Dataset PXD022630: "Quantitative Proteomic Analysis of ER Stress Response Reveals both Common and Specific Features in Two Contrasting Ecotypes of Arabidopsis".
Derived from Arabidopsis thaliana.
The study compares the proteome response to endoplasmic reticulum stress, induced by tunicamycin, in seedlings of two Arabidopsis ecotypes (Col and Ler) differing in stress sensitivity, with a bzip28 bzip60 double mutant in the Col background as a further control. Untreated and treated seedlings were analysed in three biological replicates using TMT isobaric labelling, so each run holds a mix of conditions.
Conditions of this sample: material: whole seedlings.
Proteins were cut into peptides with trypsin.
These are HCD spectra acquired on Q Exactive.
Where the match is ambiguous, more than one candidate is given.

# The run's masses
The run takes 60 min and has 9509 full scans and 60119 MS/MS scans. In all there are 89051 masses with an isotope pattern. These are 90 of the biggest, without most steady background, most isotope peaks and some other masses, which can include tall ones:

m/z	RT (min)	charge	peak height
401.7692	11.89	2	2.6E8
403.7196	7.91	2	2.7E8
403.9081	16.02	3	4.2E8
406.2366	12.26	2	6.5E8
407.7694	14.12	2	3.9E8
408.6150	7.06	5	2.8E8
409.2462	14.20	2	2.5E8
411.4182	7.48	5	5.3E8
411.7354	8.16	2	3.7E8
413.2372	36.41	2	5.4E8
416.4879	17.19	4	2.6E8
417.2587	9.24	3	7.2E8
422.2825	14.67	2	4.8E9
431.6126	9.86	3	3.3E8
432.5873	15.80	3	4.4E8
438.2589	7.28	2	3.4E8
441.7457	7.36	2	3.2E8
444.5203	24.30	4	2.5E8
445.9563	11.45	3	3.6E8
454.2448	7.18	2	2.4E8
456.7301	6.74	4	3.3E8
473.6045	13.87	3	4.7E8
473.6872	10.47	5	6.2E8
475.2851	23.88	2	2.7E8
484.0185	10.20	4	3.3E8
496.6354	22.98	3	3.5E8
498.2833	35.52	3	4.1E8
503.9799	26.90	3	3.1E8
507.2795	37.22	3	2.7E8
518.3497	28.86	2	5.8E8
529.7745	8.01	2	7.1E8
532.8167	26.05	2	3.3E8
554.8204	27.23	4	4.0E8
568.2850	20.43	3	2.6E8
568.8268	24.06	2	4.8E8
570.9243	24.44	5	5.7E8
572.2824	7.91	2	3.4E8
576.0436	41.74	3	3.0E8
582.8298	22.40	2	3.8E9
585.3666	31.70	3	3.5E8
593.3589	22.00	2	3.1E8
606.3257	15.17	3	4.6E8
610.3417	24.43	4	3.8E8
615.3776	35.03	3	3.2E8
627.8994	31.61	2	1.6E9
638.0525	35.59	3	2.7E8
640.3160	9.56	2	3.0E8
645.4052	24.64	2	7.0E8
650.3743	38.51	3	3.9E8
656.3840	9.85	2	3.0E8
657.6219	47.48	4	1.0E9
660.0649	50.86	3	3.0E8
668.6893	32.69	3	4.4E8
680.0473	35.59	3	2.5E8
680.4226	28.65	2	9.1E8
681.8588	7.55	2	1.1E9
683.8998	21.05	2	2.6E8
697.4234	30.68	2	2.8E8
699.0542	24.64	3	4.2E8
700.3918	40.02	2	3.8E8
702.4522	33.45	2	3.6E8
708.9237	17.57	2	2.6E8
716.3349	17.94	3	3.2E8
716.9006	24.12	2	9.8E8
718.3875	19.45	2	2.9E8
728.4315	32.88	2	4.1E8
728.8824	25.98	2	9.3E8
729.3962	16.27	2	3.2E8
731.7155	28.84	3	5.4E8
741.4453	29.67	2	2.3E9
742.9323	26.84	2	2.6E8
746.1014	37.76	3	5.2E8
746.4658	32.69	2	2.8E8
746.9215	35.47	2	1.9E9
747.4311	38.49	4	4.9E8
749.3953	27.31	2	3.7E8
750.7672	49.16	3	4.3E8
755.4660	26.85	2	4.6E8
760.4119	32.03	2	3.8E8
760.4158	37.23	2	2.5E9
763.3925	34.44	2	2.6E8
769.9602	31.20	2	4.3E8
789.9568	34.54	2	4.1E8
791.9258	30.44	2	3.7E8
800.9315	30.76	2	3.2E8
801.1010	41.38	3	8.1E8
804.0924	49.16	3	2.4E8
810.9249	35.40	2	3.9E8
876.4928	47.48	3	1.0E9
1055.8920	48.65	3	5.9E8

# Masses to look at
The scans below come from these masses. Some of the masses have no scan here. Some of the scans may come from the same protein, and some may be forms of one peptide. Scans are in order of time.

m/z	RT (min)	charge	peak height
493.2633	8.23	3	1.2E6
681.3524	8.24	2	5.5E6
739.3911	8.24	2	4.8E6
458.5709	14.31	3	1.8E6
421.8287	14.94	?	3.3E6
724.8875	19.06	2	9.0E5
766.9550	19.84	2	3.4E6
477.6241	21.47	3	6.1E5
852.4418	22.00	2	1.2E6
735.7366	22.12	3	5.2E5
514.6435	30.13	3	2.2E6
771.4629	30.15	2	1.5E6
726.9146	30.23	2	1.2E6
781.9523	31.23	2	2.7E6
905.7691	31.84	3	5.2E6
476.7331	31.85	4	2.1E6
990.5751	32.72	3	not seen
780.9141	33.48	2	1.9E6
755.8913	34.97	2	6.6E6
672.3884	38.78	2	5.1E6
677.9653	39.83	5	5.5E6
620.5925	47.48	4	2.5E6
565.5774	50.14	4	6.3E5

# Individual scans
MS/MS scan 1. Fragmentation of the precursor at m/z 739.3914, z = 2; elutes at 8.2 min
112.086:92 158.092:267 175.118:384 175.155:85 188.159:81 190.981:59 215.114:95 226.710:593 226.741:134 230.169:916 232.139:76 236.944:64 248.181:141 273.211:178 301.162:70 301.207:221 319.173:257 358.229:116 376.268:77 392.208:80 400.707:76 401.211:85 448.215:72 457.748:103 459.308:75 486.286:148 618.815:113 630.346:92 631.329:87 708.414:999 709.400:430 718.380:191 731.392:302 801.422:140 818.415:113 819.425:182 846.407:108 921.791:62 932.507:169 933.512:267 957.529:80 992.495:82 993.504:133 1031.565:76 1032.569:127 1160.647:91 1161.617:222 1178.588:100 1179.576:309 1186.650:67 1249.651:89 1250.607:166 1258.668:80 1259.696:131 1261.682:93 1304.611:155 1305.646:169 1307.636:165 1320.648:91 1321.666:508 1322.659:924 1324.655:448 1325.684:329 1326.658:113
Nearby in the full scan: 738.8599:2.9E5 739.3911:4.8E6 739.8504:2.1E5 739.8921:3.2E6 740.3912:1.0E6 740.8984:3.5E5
Leading candidate: (+229.16)-AGQGSSTLVESGR
Assignment confidence: confident
Protein: Ribosomal protein L25/Gln-tRNA synthetase, anti-codon-binding domain-containing protein (MUD21.12, Q9FKZ4)
Fragment ions: imm. R-17 112.086; y1-17 158.092; y1 175.118; y2-17 215.114; intact tag 230.169; y2 232.139; a1 273.211; y3-18 301.162; b1 301.207; y3 319.173; b2 358.229; y4 448.215; b3 486.286; b5 630.346; b7 818.415; y10 992.495

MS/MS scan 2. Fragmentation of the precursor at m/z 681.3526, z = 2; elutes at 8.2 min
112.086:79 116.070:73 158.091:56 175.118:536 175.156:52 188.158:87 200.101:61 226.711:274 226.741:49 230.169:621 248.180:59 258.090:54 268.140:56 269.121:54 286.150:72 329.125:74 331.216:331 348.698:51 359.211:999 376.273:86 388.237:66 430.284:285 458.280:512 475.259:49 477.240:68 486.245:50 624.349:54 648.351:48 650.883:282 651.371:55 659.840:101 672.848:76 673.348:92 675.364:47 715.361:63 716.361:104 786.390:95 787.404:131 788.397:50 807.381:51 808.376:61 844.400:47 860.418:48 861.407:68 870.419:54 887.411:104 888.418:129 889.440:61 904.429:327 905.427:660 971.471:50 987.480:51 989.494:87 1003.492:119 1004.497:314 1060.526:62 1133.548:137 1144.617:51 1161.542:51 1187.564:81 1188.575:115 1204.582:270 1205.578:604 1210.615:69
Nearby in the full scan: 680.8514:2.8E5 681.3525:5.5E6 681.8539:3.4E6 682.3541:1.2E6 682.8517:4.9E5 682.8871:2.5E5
Leading candidate: (+229.16)-EVPC(+57.02)ATTAQR
Assignment confidence: confident
Protein: Alanine--tRNA ligase, chloroplastic/mitochondrial (EMB86, Q9FFC7)
Fragment ions: imm. R-17 112.086; y1-17 158.091; y1 175.118; intact tag 230.169; y2-17 286.150; PC(+57.02)A internal 329.125; a1 331.216; b1 359.211; a2 430.284; b2 458.280; y4 475.259; precursor-17(2+) 672.848; precursor-17(2+) isotope 673.348; b4 715.361; b5 786.390; y7 807.381; y8-17 887.411; y8 904.429; y9 1003.492

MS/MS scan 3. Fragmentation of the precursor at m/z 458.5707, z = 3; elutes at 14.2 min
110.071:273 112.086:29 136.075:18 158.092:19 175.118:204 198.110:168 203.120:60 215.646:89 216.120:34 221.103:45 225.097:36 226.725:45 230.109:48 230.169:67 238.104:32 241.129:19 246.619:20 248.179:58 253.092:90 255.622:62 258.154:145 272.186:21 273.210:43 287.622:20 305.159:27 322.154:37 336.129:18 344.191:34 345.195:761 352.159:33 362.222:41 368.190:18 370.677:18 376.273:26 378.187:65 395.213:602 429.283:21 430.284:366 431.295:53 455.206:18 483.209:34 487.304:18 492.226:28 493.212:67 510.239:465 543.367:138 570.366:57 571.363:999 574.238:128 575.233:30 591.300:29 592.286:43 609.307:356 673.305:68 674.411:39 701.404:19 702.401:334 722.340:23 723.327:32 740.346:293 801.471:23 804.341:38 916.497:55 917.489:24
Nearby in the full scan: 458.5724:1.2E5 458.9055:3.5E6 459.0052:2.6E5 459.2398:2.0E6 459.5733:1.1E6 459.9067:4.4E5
Leading candidate: not identified
Part of the spectrum fits: (+229.16)-DIIMVDHM(+15.99)R (3+), giving y1 175.118; y2 322.154; b3 571.363; y4 574.238; y5 673.305; b4 702.401; b5 801.471; y6 804.341; b6 916.497

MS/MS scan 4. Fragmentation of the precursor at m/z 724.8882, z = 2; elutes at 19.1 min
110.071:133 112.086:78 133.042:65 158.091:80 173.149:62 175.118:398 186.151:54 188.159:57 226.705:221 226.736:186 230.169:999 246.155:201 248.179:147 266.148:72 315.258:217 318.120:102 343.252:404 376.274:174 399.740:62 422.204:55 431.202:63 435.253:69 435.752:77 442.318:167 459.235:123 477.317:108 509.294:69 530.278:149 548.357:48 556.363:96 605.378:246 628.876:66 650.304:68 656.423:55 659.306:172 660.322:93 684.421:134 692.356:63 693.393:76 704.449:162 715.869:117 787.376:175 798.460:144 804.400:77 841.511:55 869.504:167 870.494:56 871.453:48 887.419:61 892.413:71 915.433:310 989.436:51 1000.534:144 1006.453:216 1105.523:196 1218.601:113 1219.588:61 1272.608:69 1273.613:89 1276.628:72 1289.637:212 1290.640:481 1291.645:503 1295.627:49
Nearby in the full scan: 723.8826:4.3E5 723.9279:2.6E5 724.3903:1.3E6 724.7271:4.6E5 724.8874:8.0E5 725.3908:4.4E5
Leading candidate: (+229.16)-LVNQNAMLC(+57.02)R with an M+1 precursor
Assignment confidence: confident
Protein: G-patch domain-containing protein (Q9FNN4)
Fragment ions: imm. R-17 112.086; imm. C(cam) 133.042; y1-17 158.091; y1 175.118; intact tag 230.169; a1 315.258; y2-17 318.120; b1 343.252; y3-17 431.202; b2 442.318; b3 556.363; y5 650.304; a4 656.423; b4 684.421; precursor-17(2+) 715.869; b5 798.460; a6 841.511; b6 869.504; b6 isotope 870.494; y7 892.413; y8-17 989.436; b7 1000.534; y8 1006.453; y9 1105.523

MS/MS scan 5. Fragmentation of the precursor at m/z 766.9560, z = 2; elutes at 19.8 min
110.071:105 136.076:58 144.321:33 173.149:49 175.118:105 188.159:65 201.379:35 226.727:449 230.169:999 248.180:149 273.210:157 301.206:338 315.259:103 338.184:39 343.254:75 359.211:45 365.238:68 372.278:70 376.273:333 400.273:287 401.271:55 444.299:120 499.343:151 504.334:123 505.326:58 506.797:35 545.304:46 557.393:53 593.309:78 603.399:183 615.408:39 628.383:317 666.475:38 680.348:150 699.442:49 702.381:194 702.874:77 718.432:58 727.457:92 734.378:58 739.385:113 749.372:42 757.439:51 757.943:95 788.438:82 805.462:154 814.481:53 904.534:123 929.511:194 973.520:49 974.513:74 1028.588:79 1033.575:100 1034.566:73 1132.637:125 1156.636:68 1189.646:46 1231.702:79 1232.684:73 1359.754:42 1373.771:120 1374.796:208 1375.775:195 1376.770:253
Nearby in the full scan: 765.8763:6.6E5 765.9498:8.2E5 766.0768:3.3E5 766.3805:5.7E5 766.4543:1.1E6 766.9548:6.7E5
Leading candidate: (+229.16)-AVVEVSDVQK(+229.16) with an M+1 precursor
Assignment confidence: confident
Protein: Alanine--tRNA ligase, chloroplastic/mitochondrial (EMB86, Q9FFC7)
Fragment ions: intact tag 230.169; a1 273.210; b1 301.206; a2 372.278; y1 376.273; b2 400.273; b2 isotope 401.271; b3 499.343; y2 504.334; y3 603.399; b4 628.383; y4 718.432; b5 727.457; precursor-18(2+) 757.439; precursor-17(2+) 757.943; y5-17 788.438; y5 805.462; b6 814.481; y6 904.534; b7 929.511; b8 1028.588; y7 1033.575; y7 isotope 1034.566; y8 1132.637; b9 1156.636; y9 1231.702

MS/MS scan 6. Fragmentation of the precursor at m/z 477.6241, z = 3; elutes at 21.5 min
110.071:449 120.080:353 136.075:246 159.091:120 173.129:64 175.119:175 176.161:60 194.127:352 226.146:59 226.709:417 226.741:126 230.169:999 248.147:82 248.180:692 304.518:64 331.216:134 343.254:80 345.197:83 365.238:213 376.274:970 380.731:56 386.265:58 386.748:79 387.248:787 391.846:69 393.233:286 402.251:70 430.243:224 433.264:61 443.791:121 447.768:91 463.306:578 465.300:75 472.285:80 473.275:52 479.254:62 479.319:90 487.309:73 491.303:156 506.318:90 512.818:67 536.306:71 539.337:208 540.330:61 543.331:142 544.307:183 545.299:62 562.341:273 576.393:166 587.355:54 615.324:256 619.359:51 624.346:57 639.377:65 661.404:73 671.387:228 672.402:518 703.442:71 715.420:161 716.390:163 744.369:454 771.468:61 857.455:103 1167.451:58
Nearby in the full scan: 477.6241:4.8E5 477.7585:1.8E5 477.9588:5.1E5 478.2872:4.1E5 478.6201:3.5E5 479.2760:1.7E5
Leading candidate: (+229.16)-EAIQVVADK(+229.16)
Assignment confidence: fairly confident
Protein: GTPase LSG1-2 (LSG1-2, Q9SJF1)
Fragment ions: intact tag 230.169; y4(2+) 331.216; y1 376.274; y5(2+) 380.731; a2 402.251; b2 430.243; y2-18 473.275; y2 491.303; b3 543.331; y3-18 544.307; y3-17 545.299; y3 562.341; y4 661.404; b4 671.387

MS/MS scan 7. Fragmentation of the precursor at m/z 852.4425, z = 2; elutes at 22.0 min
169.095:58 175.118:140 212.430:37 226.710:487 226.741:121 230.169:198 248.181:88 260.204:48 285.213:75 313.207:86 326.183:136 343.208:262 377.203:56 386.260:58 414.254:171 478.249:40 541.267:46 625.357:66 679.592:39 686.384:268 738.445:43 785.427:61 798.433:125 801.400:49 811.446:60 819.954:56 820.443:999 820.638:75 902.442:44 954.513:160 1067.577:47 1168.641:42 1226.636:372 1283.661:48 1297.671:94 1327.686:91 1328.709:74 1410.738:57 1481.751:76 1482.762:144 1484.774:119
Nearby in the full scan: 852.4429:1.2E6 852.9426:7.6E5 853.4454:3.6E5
Leading candidate: (+229.16)-M(+15.99)TPNITDITEPAR
Assignment confidence: confident
Protein: Dihydropyrimidine dehydrogenase (NADP(+)), chloroplastic (PYD1, Q9LVI9)
Fragment ions: y1 175.118; intact tag 230.169; y3-17 326.183; y3 343.208; b1 377.203; b2-64 414.254; b2 478.249; PNITD internal 541.267; b4-64 625.357; y6 686.384; y7 801.400; precursor-64(2+) 820.443; y8 902.442; b7-64 954.513; b8-64 1067.577; b9-64 1168.641; y11 1226.636; b10-64 1297.671; y12 1327.686; y12 isotope 1328.709

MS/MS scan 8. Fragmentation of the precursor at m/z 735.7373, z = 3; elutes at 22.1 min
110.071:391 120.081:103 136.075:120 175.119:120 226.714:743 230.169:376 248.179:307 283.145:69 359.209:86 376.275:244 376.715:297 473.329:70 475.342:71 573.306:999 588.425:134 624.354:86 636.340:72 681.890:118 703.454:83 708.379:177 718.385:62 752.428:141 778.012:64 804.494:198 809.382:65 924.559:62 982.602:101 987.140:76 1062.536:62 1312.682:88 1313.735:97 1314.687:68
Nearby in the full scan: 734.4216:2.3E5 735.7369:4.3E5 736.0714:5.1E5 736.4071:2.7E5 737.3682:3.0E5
Leading candidate: (+229.16)-GHSLQYFTTHTDLVK(+229.16)
Assignment confidence: confident
Protein: Dihydropyrimidine dehydrogenase (NADP(+)), chloroplastic (PYD1, Q9LVI9)
Fragment ions: imm. H 110.071; imm. F 120.081; imm. Y 136.075; intact tag 230.169; y1 376.275; b5(2+) 376.715; y2 475.342; b8-18(2+) 573.306; y3 588.425; b4 624.354; y4 703.454; y10-18(2+) 718.385; b5 752.428; y5 804.494; b12(2+) 809.382; y6-17 924.559; b7 1062.536

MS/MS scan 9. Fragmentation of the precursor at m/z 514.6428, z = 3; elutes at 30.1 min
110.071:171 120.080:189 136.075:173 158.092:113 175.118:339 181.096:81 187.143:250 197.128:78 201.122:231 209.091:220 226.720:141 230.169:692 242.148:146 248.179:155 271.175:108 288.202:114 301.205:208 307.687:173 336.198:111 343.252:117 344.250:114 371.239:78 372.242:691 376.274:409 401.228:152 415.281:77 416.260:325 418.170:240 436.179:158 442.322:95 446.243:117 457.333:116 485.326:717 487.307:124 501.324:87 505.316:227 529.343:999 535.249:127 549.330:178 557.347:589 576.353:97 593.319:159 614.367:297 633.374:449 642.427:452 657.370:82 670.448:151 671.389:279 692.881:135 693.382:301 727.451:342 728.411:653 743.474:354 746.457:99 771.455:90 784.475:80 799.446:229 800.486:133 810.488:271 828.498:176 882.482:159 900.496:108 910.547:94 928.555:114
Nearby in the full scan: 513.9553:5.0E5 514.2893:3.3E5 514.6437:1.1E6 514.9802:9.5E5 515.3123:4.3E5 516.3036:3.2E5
Leading candidate: (+229.16)-AAIEGGATIIQLR
Assignment confidence: confident
Protein: Thiamine biosynthetic bifunctional enzyme TH1, chloroplastic (TH1, Q5M731)
Fragment ions: y1-17 158.092; y1 175.118; intact tag 230.169; IQ internal 242.148; y2-17 271.175; y2 288.202; b1 301.205; a2 344.250; b2 372.242; y3 416.260; a3 457.333; b3 485.326; y4 529.343; b4 614.367; y5 642.427; b5 671.389; b6 728.411; y6 743.474; precursor(2+) 771.455; b7 799.446; b8-18 882.482; b8 900.496; y9-18 910.547; y9 928.555

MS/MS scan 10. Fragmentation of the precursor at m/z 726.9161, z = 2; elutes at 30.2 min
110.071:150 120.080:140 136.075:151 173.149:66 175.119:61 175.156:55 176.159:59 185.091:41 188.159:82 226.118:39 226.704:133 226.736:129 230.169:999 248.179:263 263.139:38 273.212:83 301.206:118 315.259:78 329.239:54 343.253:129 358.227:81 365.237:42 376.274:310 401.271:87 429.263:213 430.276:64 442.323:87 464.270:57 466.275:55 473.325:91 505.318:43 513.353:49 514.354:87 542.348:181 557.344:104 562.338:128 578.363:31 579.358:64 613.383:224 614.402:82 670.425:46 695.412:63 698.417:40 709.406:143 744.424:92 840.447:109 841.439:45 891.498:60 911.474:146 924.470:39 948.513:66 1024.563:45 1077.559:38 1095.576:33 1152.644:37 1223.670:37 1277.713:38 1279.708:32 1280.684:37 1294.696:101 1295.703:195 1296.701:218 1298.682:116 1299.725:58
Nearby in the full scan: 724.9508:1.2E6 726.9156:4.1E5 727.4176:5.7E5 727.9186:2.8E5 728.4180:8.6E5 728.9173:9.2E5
Leading candidate: (+229.16)-AGAIAMFGEK(+229.16)
Assignment confidence: confident
Protein: Alanine--tRNA ligase, chloroplastic/mitochondrial (EMB86, Q9FFC7)
Fragment ions: imm. F 120.080; intact tag 230.169; a1 273.212; b1 301.206; b2 358.227; y1 376.274; a3 401.271; b3 429.263; y2 505.318; a4 514.354; b4 542.348; y3 562.338; b5 613.383; y4 709.406; b6 744.424; y5 840.447; y5 isotope 841.439; b7 891.498; y6 911.474; b8 948.513; y7 1024.563; b9 1077.559

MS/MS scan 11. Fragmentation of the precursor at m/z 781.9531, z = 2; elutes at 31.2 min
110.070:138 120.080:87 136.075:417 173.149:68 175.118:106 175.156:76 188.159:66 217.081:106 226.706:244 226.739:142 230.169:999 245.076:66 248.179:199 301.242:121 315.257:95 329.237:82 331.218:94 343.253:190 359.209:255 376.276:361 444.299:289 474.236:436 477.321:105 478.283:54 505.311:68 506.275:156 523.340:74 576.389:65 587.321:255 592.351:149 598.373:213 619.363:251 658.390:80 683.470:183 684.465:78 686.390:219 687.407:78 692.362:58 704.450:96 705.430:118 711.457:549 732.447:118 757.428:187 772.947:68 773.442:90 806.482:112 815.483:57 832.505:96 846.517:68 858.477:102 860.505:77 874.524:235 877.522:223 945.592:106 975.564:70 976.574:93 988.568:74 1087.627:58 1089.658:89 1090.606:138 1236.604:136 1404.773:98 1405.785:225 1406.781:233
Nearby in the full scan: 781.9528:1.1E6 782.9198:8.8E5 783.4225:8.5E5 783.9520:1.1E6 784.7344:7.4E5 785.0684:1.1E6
Leading candidate: (+229.16)-EDLVATLSEK(+229.16)
Assignment confidence: confident
Protein: Alanine--tRNA ligase, chloroplastic/mitochondrial (EMB86, Q9FFC7)
Fragment ions: intact tag 230.169; a1 331.218; b1 359.209; y1 376.276; b2 474.236; y2 505.311; b3 587.321; y3 592.351; a4 658.390; b4 686.390; y4-18 687.407; y4 705.430; b5 757.428; precursor-18(2+) 772.947; precursor-17(2+) 773.442; y5 806.482; b6 858.477; y6-17 860.505; y6 877.522; y7 976.574; y8 1089.658

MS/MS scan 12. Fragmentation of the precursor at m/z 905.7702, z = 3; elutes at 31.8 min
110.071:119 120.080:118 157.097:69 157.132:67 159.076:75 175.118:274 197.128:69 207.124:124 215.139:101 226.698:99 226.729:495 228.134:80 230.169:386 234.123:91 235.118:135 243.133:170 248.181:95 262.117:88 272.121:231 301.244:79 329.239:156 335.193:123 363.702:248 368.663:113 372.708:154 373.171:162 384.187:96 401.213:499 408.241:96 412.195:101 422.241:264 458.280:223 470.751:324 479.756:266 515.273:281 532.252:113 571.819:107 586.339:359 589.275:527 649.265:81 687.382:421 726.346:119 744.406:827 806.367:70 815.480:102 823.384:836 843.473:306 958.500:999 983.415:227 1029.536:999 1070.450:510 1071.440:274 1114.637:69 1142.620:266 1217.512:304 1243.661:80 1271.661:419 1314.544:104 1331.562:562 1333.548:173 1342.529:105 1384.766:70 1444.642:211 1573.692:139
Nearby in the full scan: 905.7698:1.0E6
Leading candidate: (+229.16)-VEQTGVDALEINFSC(+57.02)PHGMPER
Assignment confidence: confident
Protein: Dihydropyrimidine dehydrogenase (NADP(+)), chloroplastic (PYD1, Q9LVI9)
Fragment ions: imm. H 110.071; imm. F 120.080; GV internal 157.097; TG internal 159.076; y1 175.118; PH-28 internal 207.124; LE-28 internal 215.139; IN internal 228.134; intact tag 230.169; NF-28 internal 234.123; PH internal 235.118; LE internal 243.133; NF internal 262.117; GVD internal 272.121; a1 301.244; b1 329.239; TGVD internal 373.171; y3-17 384.187; y3 401.213; y7(2+) 412.195; b2 458.280; y4 532.252; b3 586.339; y5 589.275; PHGMPE internal 649.265; b4 687.382; b5 744.406; a6 815.480; y7 823.384; b6 843.473; b7 958.500; y8 983.415; b8 1029.536; y9 1070.450; y9 isotope 1071.440; a9 1114.637; b9 1142.620; y10 1217.512; a10 1243.661; b10 1271.661; y11 1331.562; y12 1444.642; y13 1573.692

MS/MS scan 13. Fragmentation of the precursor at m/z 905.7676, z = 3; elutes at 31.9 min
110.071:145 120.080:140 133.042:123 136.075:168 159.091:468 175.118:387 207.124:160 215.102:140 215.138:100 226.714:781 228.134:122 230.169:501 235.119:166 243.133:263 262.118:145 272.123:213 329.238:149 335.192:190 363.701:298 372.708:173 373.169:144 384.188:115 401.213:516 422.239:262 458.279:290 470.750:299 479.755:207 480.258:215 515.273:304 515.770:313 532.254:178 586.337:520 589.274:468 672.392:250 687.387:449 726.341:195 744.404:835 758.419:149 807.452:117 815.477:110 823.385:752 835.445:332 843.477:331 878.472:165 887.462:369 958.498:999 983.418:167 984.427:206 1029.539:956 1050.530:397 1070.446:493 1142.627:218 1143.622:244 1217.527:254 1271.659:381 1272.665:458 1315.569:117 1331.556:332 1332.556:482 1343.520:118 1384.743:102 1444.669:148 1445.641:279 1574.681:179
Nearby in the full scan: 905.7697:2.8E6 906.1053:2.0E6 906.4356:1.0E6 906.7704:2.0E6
Same precursor as scan 12 and at about the same time. The peaks in common include that scan's y3, y4, y5, y7, y8, y9, y10 and y11.
Leading candidate: (+229.16)-VEQTGVDALEINFSC(+57.02)PHGMPER
Assignment confidence: confident
Protein: Dihydropyrimidine dehydrogenase (NADP(+)), chloroplastic (PYD1, Q9LVI9)
Fragment ions: imm. H 110.071; imm. F 120.080; imm. C(cam) 133.042; y1 175.118; PH-28 internal 207.124; VD internal 215.102; LE-28 internal 215.138; IN internal 228.134; intact tag 230.169; PH internal 235.119; LE internal 243.133; NF internal 262.118; GVD internal 272.123; b1 329.238; TGVD internal 373.169; y3-17 384.188; y3 401.213; b2 458.279; y4 532.254; b3 586.337; y5 589.274; b4 687.387; y6 726.341; b5 744.404; a6 815.477; y7 823.385; b6 843.477; b7 958.498; y8 983.418; y8 isotope 984.427; b8 1029.539; y9 1070.446; b9 1142.627; b9 isotope 1143.622; y10 1217.527; b10 1271.659; b10 isotope 1272.665; y11 1331.556; y11 isotope 1332.556; b11 1384.743

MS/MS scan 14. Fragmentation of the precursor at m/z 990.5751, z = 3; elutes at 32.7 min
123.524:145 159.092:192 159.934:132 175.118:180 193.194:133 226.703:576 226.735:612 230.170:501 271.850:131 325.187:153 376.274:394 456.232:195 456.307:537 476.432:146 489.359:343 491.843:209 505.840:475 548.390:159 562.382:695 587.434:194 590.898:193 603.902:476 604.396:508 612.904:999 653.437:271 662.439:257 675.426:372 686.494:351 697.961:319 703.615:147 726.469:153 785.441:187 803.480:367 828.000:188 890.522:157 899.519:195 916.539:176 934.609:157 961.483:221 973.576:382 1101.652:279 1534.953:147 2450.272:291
Leading candidate: (+229.16)-K(+229.16)VPQVLTVAGSDSGAGAGIQADLK(+229.16)
Assignment confidence: confident
Protein: Thiamine biosynthetic bifunctional enzyme TH1, chloroplastic (TH1, Q5M731)
Fragment ions: intact tag 230.170; VPQ internal 325.187; y1 376.274; b4(2+) 456.307; y2 489.359; b5(2+) 505.840; b6(2+) 562.382; b1 587.434; b7-18(2+) 603.902; b7-18(2+) isotope 604.396; b7(2+) 612.904; b8-18(2+) 653.437; b8(2+) 662.439; y4 675.426; b2 686.494; b9(2+) 697.961; b10(2+) 726.469; y5 803.480; b14-18(2+) 890.522; b14(2+) 899.519; y7 973.576; y9 1101.652

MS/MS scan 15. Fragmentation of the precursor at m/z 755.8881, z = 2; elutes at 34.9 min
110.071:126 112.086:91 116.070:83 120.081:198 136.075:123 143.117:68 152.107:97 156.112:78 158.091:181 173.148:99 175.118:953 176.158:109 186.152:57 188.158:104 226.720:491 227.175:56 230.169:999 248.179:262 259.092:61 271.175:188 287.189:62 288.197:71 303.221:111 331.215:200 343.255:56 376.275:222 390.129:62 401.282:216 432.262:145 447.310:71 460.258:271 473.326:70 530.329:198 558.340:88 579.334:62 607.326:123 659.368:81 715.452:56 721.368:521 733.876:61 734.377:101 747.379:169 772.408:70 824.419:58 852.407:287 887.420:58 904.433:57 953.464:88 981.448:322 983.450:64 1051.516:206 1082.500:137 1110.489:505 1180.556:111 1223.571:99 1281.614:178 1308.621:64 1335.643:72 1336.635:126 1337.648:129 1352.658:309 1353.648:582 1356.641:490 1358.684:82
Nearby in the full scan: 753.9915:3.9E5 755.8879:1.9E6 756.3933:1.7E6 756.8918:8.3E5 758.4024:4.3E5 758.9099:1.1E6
Leading candidate: (+229.16)-TEFNMEEILR
Assignment confidence: confident
Protein: G-patch domain-containing protein (Q9FNN4)
Fragment ions: imm. R-17 112.086; imm. F 120.081; y1-17 158.091; y1 175.118; IL internal 227.175; intact tag 230.169; EE internal 259.092; y2-17 271.175; y2 288.197; a1 303.221; b1 331.215; MEE internal 390.129; y3 401.282; a2 432.262; b2 460.258; y4 530.329; a3 579.334; b3 607.326; y5 659.368; b4 721.368; precursor-17(2+) 747.379; a5 824.419; b5 852.407; y7-17 887.420; a6 953.464; b6 981.448; y8 1051.516; a7 1082.500; b7 1110.489; y9 1180.556; b8 1223.571

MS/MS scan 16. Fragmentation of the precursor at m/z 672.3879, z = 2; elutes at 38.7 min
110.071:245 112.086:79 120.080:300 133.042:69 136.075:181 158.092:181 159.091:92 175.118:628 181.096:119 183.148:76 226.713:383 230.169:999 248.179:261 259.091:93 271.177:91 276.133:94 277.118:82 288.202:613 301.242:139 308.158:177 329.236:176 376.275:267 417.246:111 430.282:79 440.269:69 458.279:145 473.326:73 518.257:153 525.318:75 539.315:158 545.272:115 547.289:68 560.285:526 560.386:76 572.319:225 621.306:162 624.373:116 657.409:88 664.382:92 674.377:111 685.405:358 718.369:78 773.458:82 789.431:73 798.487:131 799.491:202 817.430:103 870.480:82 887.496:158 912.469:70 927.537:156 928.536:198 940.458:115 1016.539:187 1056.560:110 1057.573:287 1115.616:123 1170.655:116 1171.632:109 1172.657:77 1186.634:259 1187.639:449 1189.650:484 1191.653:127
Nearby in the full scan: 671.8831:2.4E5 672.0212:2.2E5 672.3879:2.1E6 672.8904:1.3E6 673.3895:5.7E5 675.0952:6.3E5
Leading candidate: (+229.16)-VENLLEELR
Assignment confidence: confident
Protein: Alanine--tRNA ligase, chloroplastic/mitochondrial (EMB86, Q9FFC7)
Fragment ions: imm. R-17 112.086; y1-17 158.092; y1 175.118; intact tag 230.169; y2-17 271.177; y2 288.202; a1 301.242; b1 329.236; y3 417.246; a2 430.282; b2-18 440.269; b2 458.279; b3 572.319; a4 657.409; b4 685.405; b5 798.487; b6 927.537; b7 1056.560

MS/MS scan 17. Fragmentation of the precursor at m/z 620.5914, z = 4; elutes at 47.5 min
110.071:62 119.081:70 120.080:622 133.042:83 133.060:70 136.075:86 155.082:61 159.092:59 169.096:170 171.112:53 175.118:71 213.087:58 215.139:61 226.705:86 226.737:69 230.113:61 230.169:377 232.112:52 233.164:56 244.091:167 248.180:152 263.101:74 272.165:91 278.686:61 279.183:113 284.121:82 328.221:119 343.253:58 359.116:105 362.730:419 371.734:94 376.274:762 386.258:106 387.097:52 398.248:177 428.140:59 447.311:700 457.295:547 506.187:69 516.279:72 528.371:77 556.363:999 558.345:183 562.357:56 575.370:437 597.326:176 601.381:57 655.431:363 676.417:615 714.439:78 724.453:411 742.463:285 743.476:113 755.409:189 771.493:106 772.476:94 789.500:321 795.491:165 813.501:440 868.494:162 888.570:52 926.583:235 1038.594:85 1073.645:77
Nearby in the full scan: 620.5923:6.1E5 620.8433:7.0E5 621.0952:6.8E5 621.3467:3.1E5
Leading candidate: (+229.16)-GVAVVSALFDQDC(+57.02)VLTQAK(+229.16)
Assignment confidence: confident
Protein: Thiamine biosynthetic bifunctional enzyme TH1, chloroplastic (TH1, Q5M731)
Fragment ions: imm. F 120.080; imm. C(cam) 133.042; VA internal 171.112; LT internal 215.139; TQ internal 230.113; intact tag 230.169; DQ internal 244.091; FD internal 263.101; DQD internal 359.116; y1 376.274; b2 386.258; y2 447.311; b3 457.295; FDQD internal 506.187; a4 528.371; b4 556.363; y3-17 558.345; y3 575.370; b5 655.431; y4 676.417; b6-18 724.453; b6 742.463; b6 isotope 743.476; y5-18 771.493; y5-17 772.476; y5 789.500; b7-18 795.491; b7 813.501; y6 888.570; b8 926.583; b9 1073.645

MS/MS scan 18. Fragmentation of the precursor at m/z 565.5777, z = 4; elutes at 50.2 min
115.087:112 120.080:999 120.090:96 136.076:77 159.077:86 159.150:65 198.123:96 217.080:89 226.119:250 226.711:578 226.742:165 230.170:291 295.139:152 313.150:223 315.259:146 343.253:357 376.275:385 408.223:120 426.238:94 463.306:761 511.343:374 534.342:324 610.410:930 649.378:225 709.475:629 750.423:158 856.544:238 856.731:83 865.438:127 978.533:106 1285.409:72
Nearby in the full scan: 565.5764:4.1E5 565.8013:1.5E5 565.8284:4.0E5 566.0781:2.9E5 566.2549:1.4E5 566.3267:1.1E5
Leading candidate: (+229.16)-IPAVVFPQSLLDTDASK(+229.16)
Assignment confidence: confident
Protein: Ribosomal protein L25/Gln-tRNA synthetase, anti-codon-binding domain-containing protein (MUD21.12, Q9FKZ4)
Fragment ions: imm. F 120.080; AS internal 159.077; PQ-28 internal 198.123; DT internal 217.080; PQ internal 226.119; intact tag 230.170; PQS-18 internal 295.139; PQS internal 313.150; a1 315.259; b1 343.253; y1 376.275; PQSL internal 426.238; y2 463.306; b3 511.343; y3 534.342; b4 610.410; y4 649.378; b5 709.475; y5 750.423; b6 856.544; y6 865.438; y7 978.533

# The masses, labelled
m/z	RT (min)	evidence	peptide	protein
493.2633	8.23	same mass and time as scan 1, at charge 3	(+229.16)-AGQGSSTLVESGR	MUD21.12
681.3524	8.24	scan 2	(+229.16)-EVPC(+57.02)ATTAQR	EMB86
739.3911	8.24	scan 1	(+229.16)-AGQGSSTLVESGR	MUD21.12
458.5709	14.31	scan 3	unknown	-
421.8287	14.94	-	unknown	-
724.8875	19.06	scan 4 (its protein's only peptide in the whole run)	(+229.16)-LVNQNAMLC(+57.02)R with an M+1 precursor	G-patch domain-containing protein (Q9FNN4) (rests on one peptide)
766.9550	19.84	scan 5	(+229.16)-AVVEVSDVQK(+229.16) with an M+1 precursor	EMB86
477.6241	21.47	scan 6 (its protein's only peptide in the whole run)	(+229.16)-EAIQVVADK(+229.16)	LSG1-2 (rests on one peptide)
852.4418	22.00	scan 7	(+229.16)-M(+15.99)TPNITDITEPAR	PYD1
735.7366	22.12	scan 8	(+229.16)-GHSLQYFTTHTDLVK(+229.16)	PYD1
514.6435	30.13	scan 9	(+229.16)-AAIEGGATIIQLR	TH1
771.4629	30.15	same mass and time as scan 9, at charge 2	(+229.16)-AAIEGGATIIQLR	TH1
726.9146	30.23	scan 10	(+229.16)-AGAIAMFGEK(+229.16)	EMB86
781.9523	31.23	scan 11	(+229.16)-EDLVATLSEK(+229.16)	EMB86
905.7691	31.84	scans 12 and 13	(+229.16)-VEQTGVDALEINFSC(+57.02)PHGMPER	PYD1
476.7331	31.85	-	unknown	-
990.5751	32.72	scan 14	(+229.16)-K(+229.16)VPQVLTVAGSDSGAGAGIQADLK(+229.16)	TH1
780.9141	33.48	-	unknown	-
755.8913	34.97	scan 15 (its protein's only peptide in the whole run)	(+229.16)-TEFNMEEILR	G-patch domain-containing protein (Q9FNN4) (rests on one peptide)
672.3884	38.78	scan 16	(+229.16)-VENLLEELR	EMB86
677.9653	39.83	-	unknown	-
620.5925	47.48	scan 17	(+229.16)-GVAVVSALFDQDC(+57.02)VLTQAK(+229.16)	TH1
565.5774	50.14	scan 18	(+229.16)-IPAVVFPQSLLDTDASK(+229.16)	MUD21.12

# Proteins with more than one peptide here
- Scans 1 and 18: 2 peptides of Ribosomal protein L25/Gln-tRNA synthetase, anti-codon-binding domain-containing protein (MUD21.12, Q9FKZ4). These scans cover residues 58-74 and 113-125 of its 249 residues.
- Scans 2, 5, 10, 11 and 16: 5 peptides of Alanine--tRNA ligase, chloroplastic/mitochondrial (EMB86, Q9FFC7). These scans cover residues 132-141, 608-617, 730-739, 824-832 and 967-976 of its 978 residues.
- Scans 4 and 15: 2 peptides of G-patch domain-containing protein (Q9FNN4). These scans cover residues 253-262 and 286-295 of its 471 residues.
- Scans 7, 8, 12 and 13: 3 peptides of Dihydropyrimidine dehydrogenase (NADP(+)), chloroplastic (PYD1, Q9LVI9). These scans cover residues 177-198, 230-242 and 375-389 of its 426 residues.
- Scans 9, 14 and 17: 3 peptides of Thiamine biosynthetic bifunctional enzyme TH1, chloroplastic (TH1, Q5M731). These scans cover residues 29-52, 335-347 and 491-509 of its 522 residues.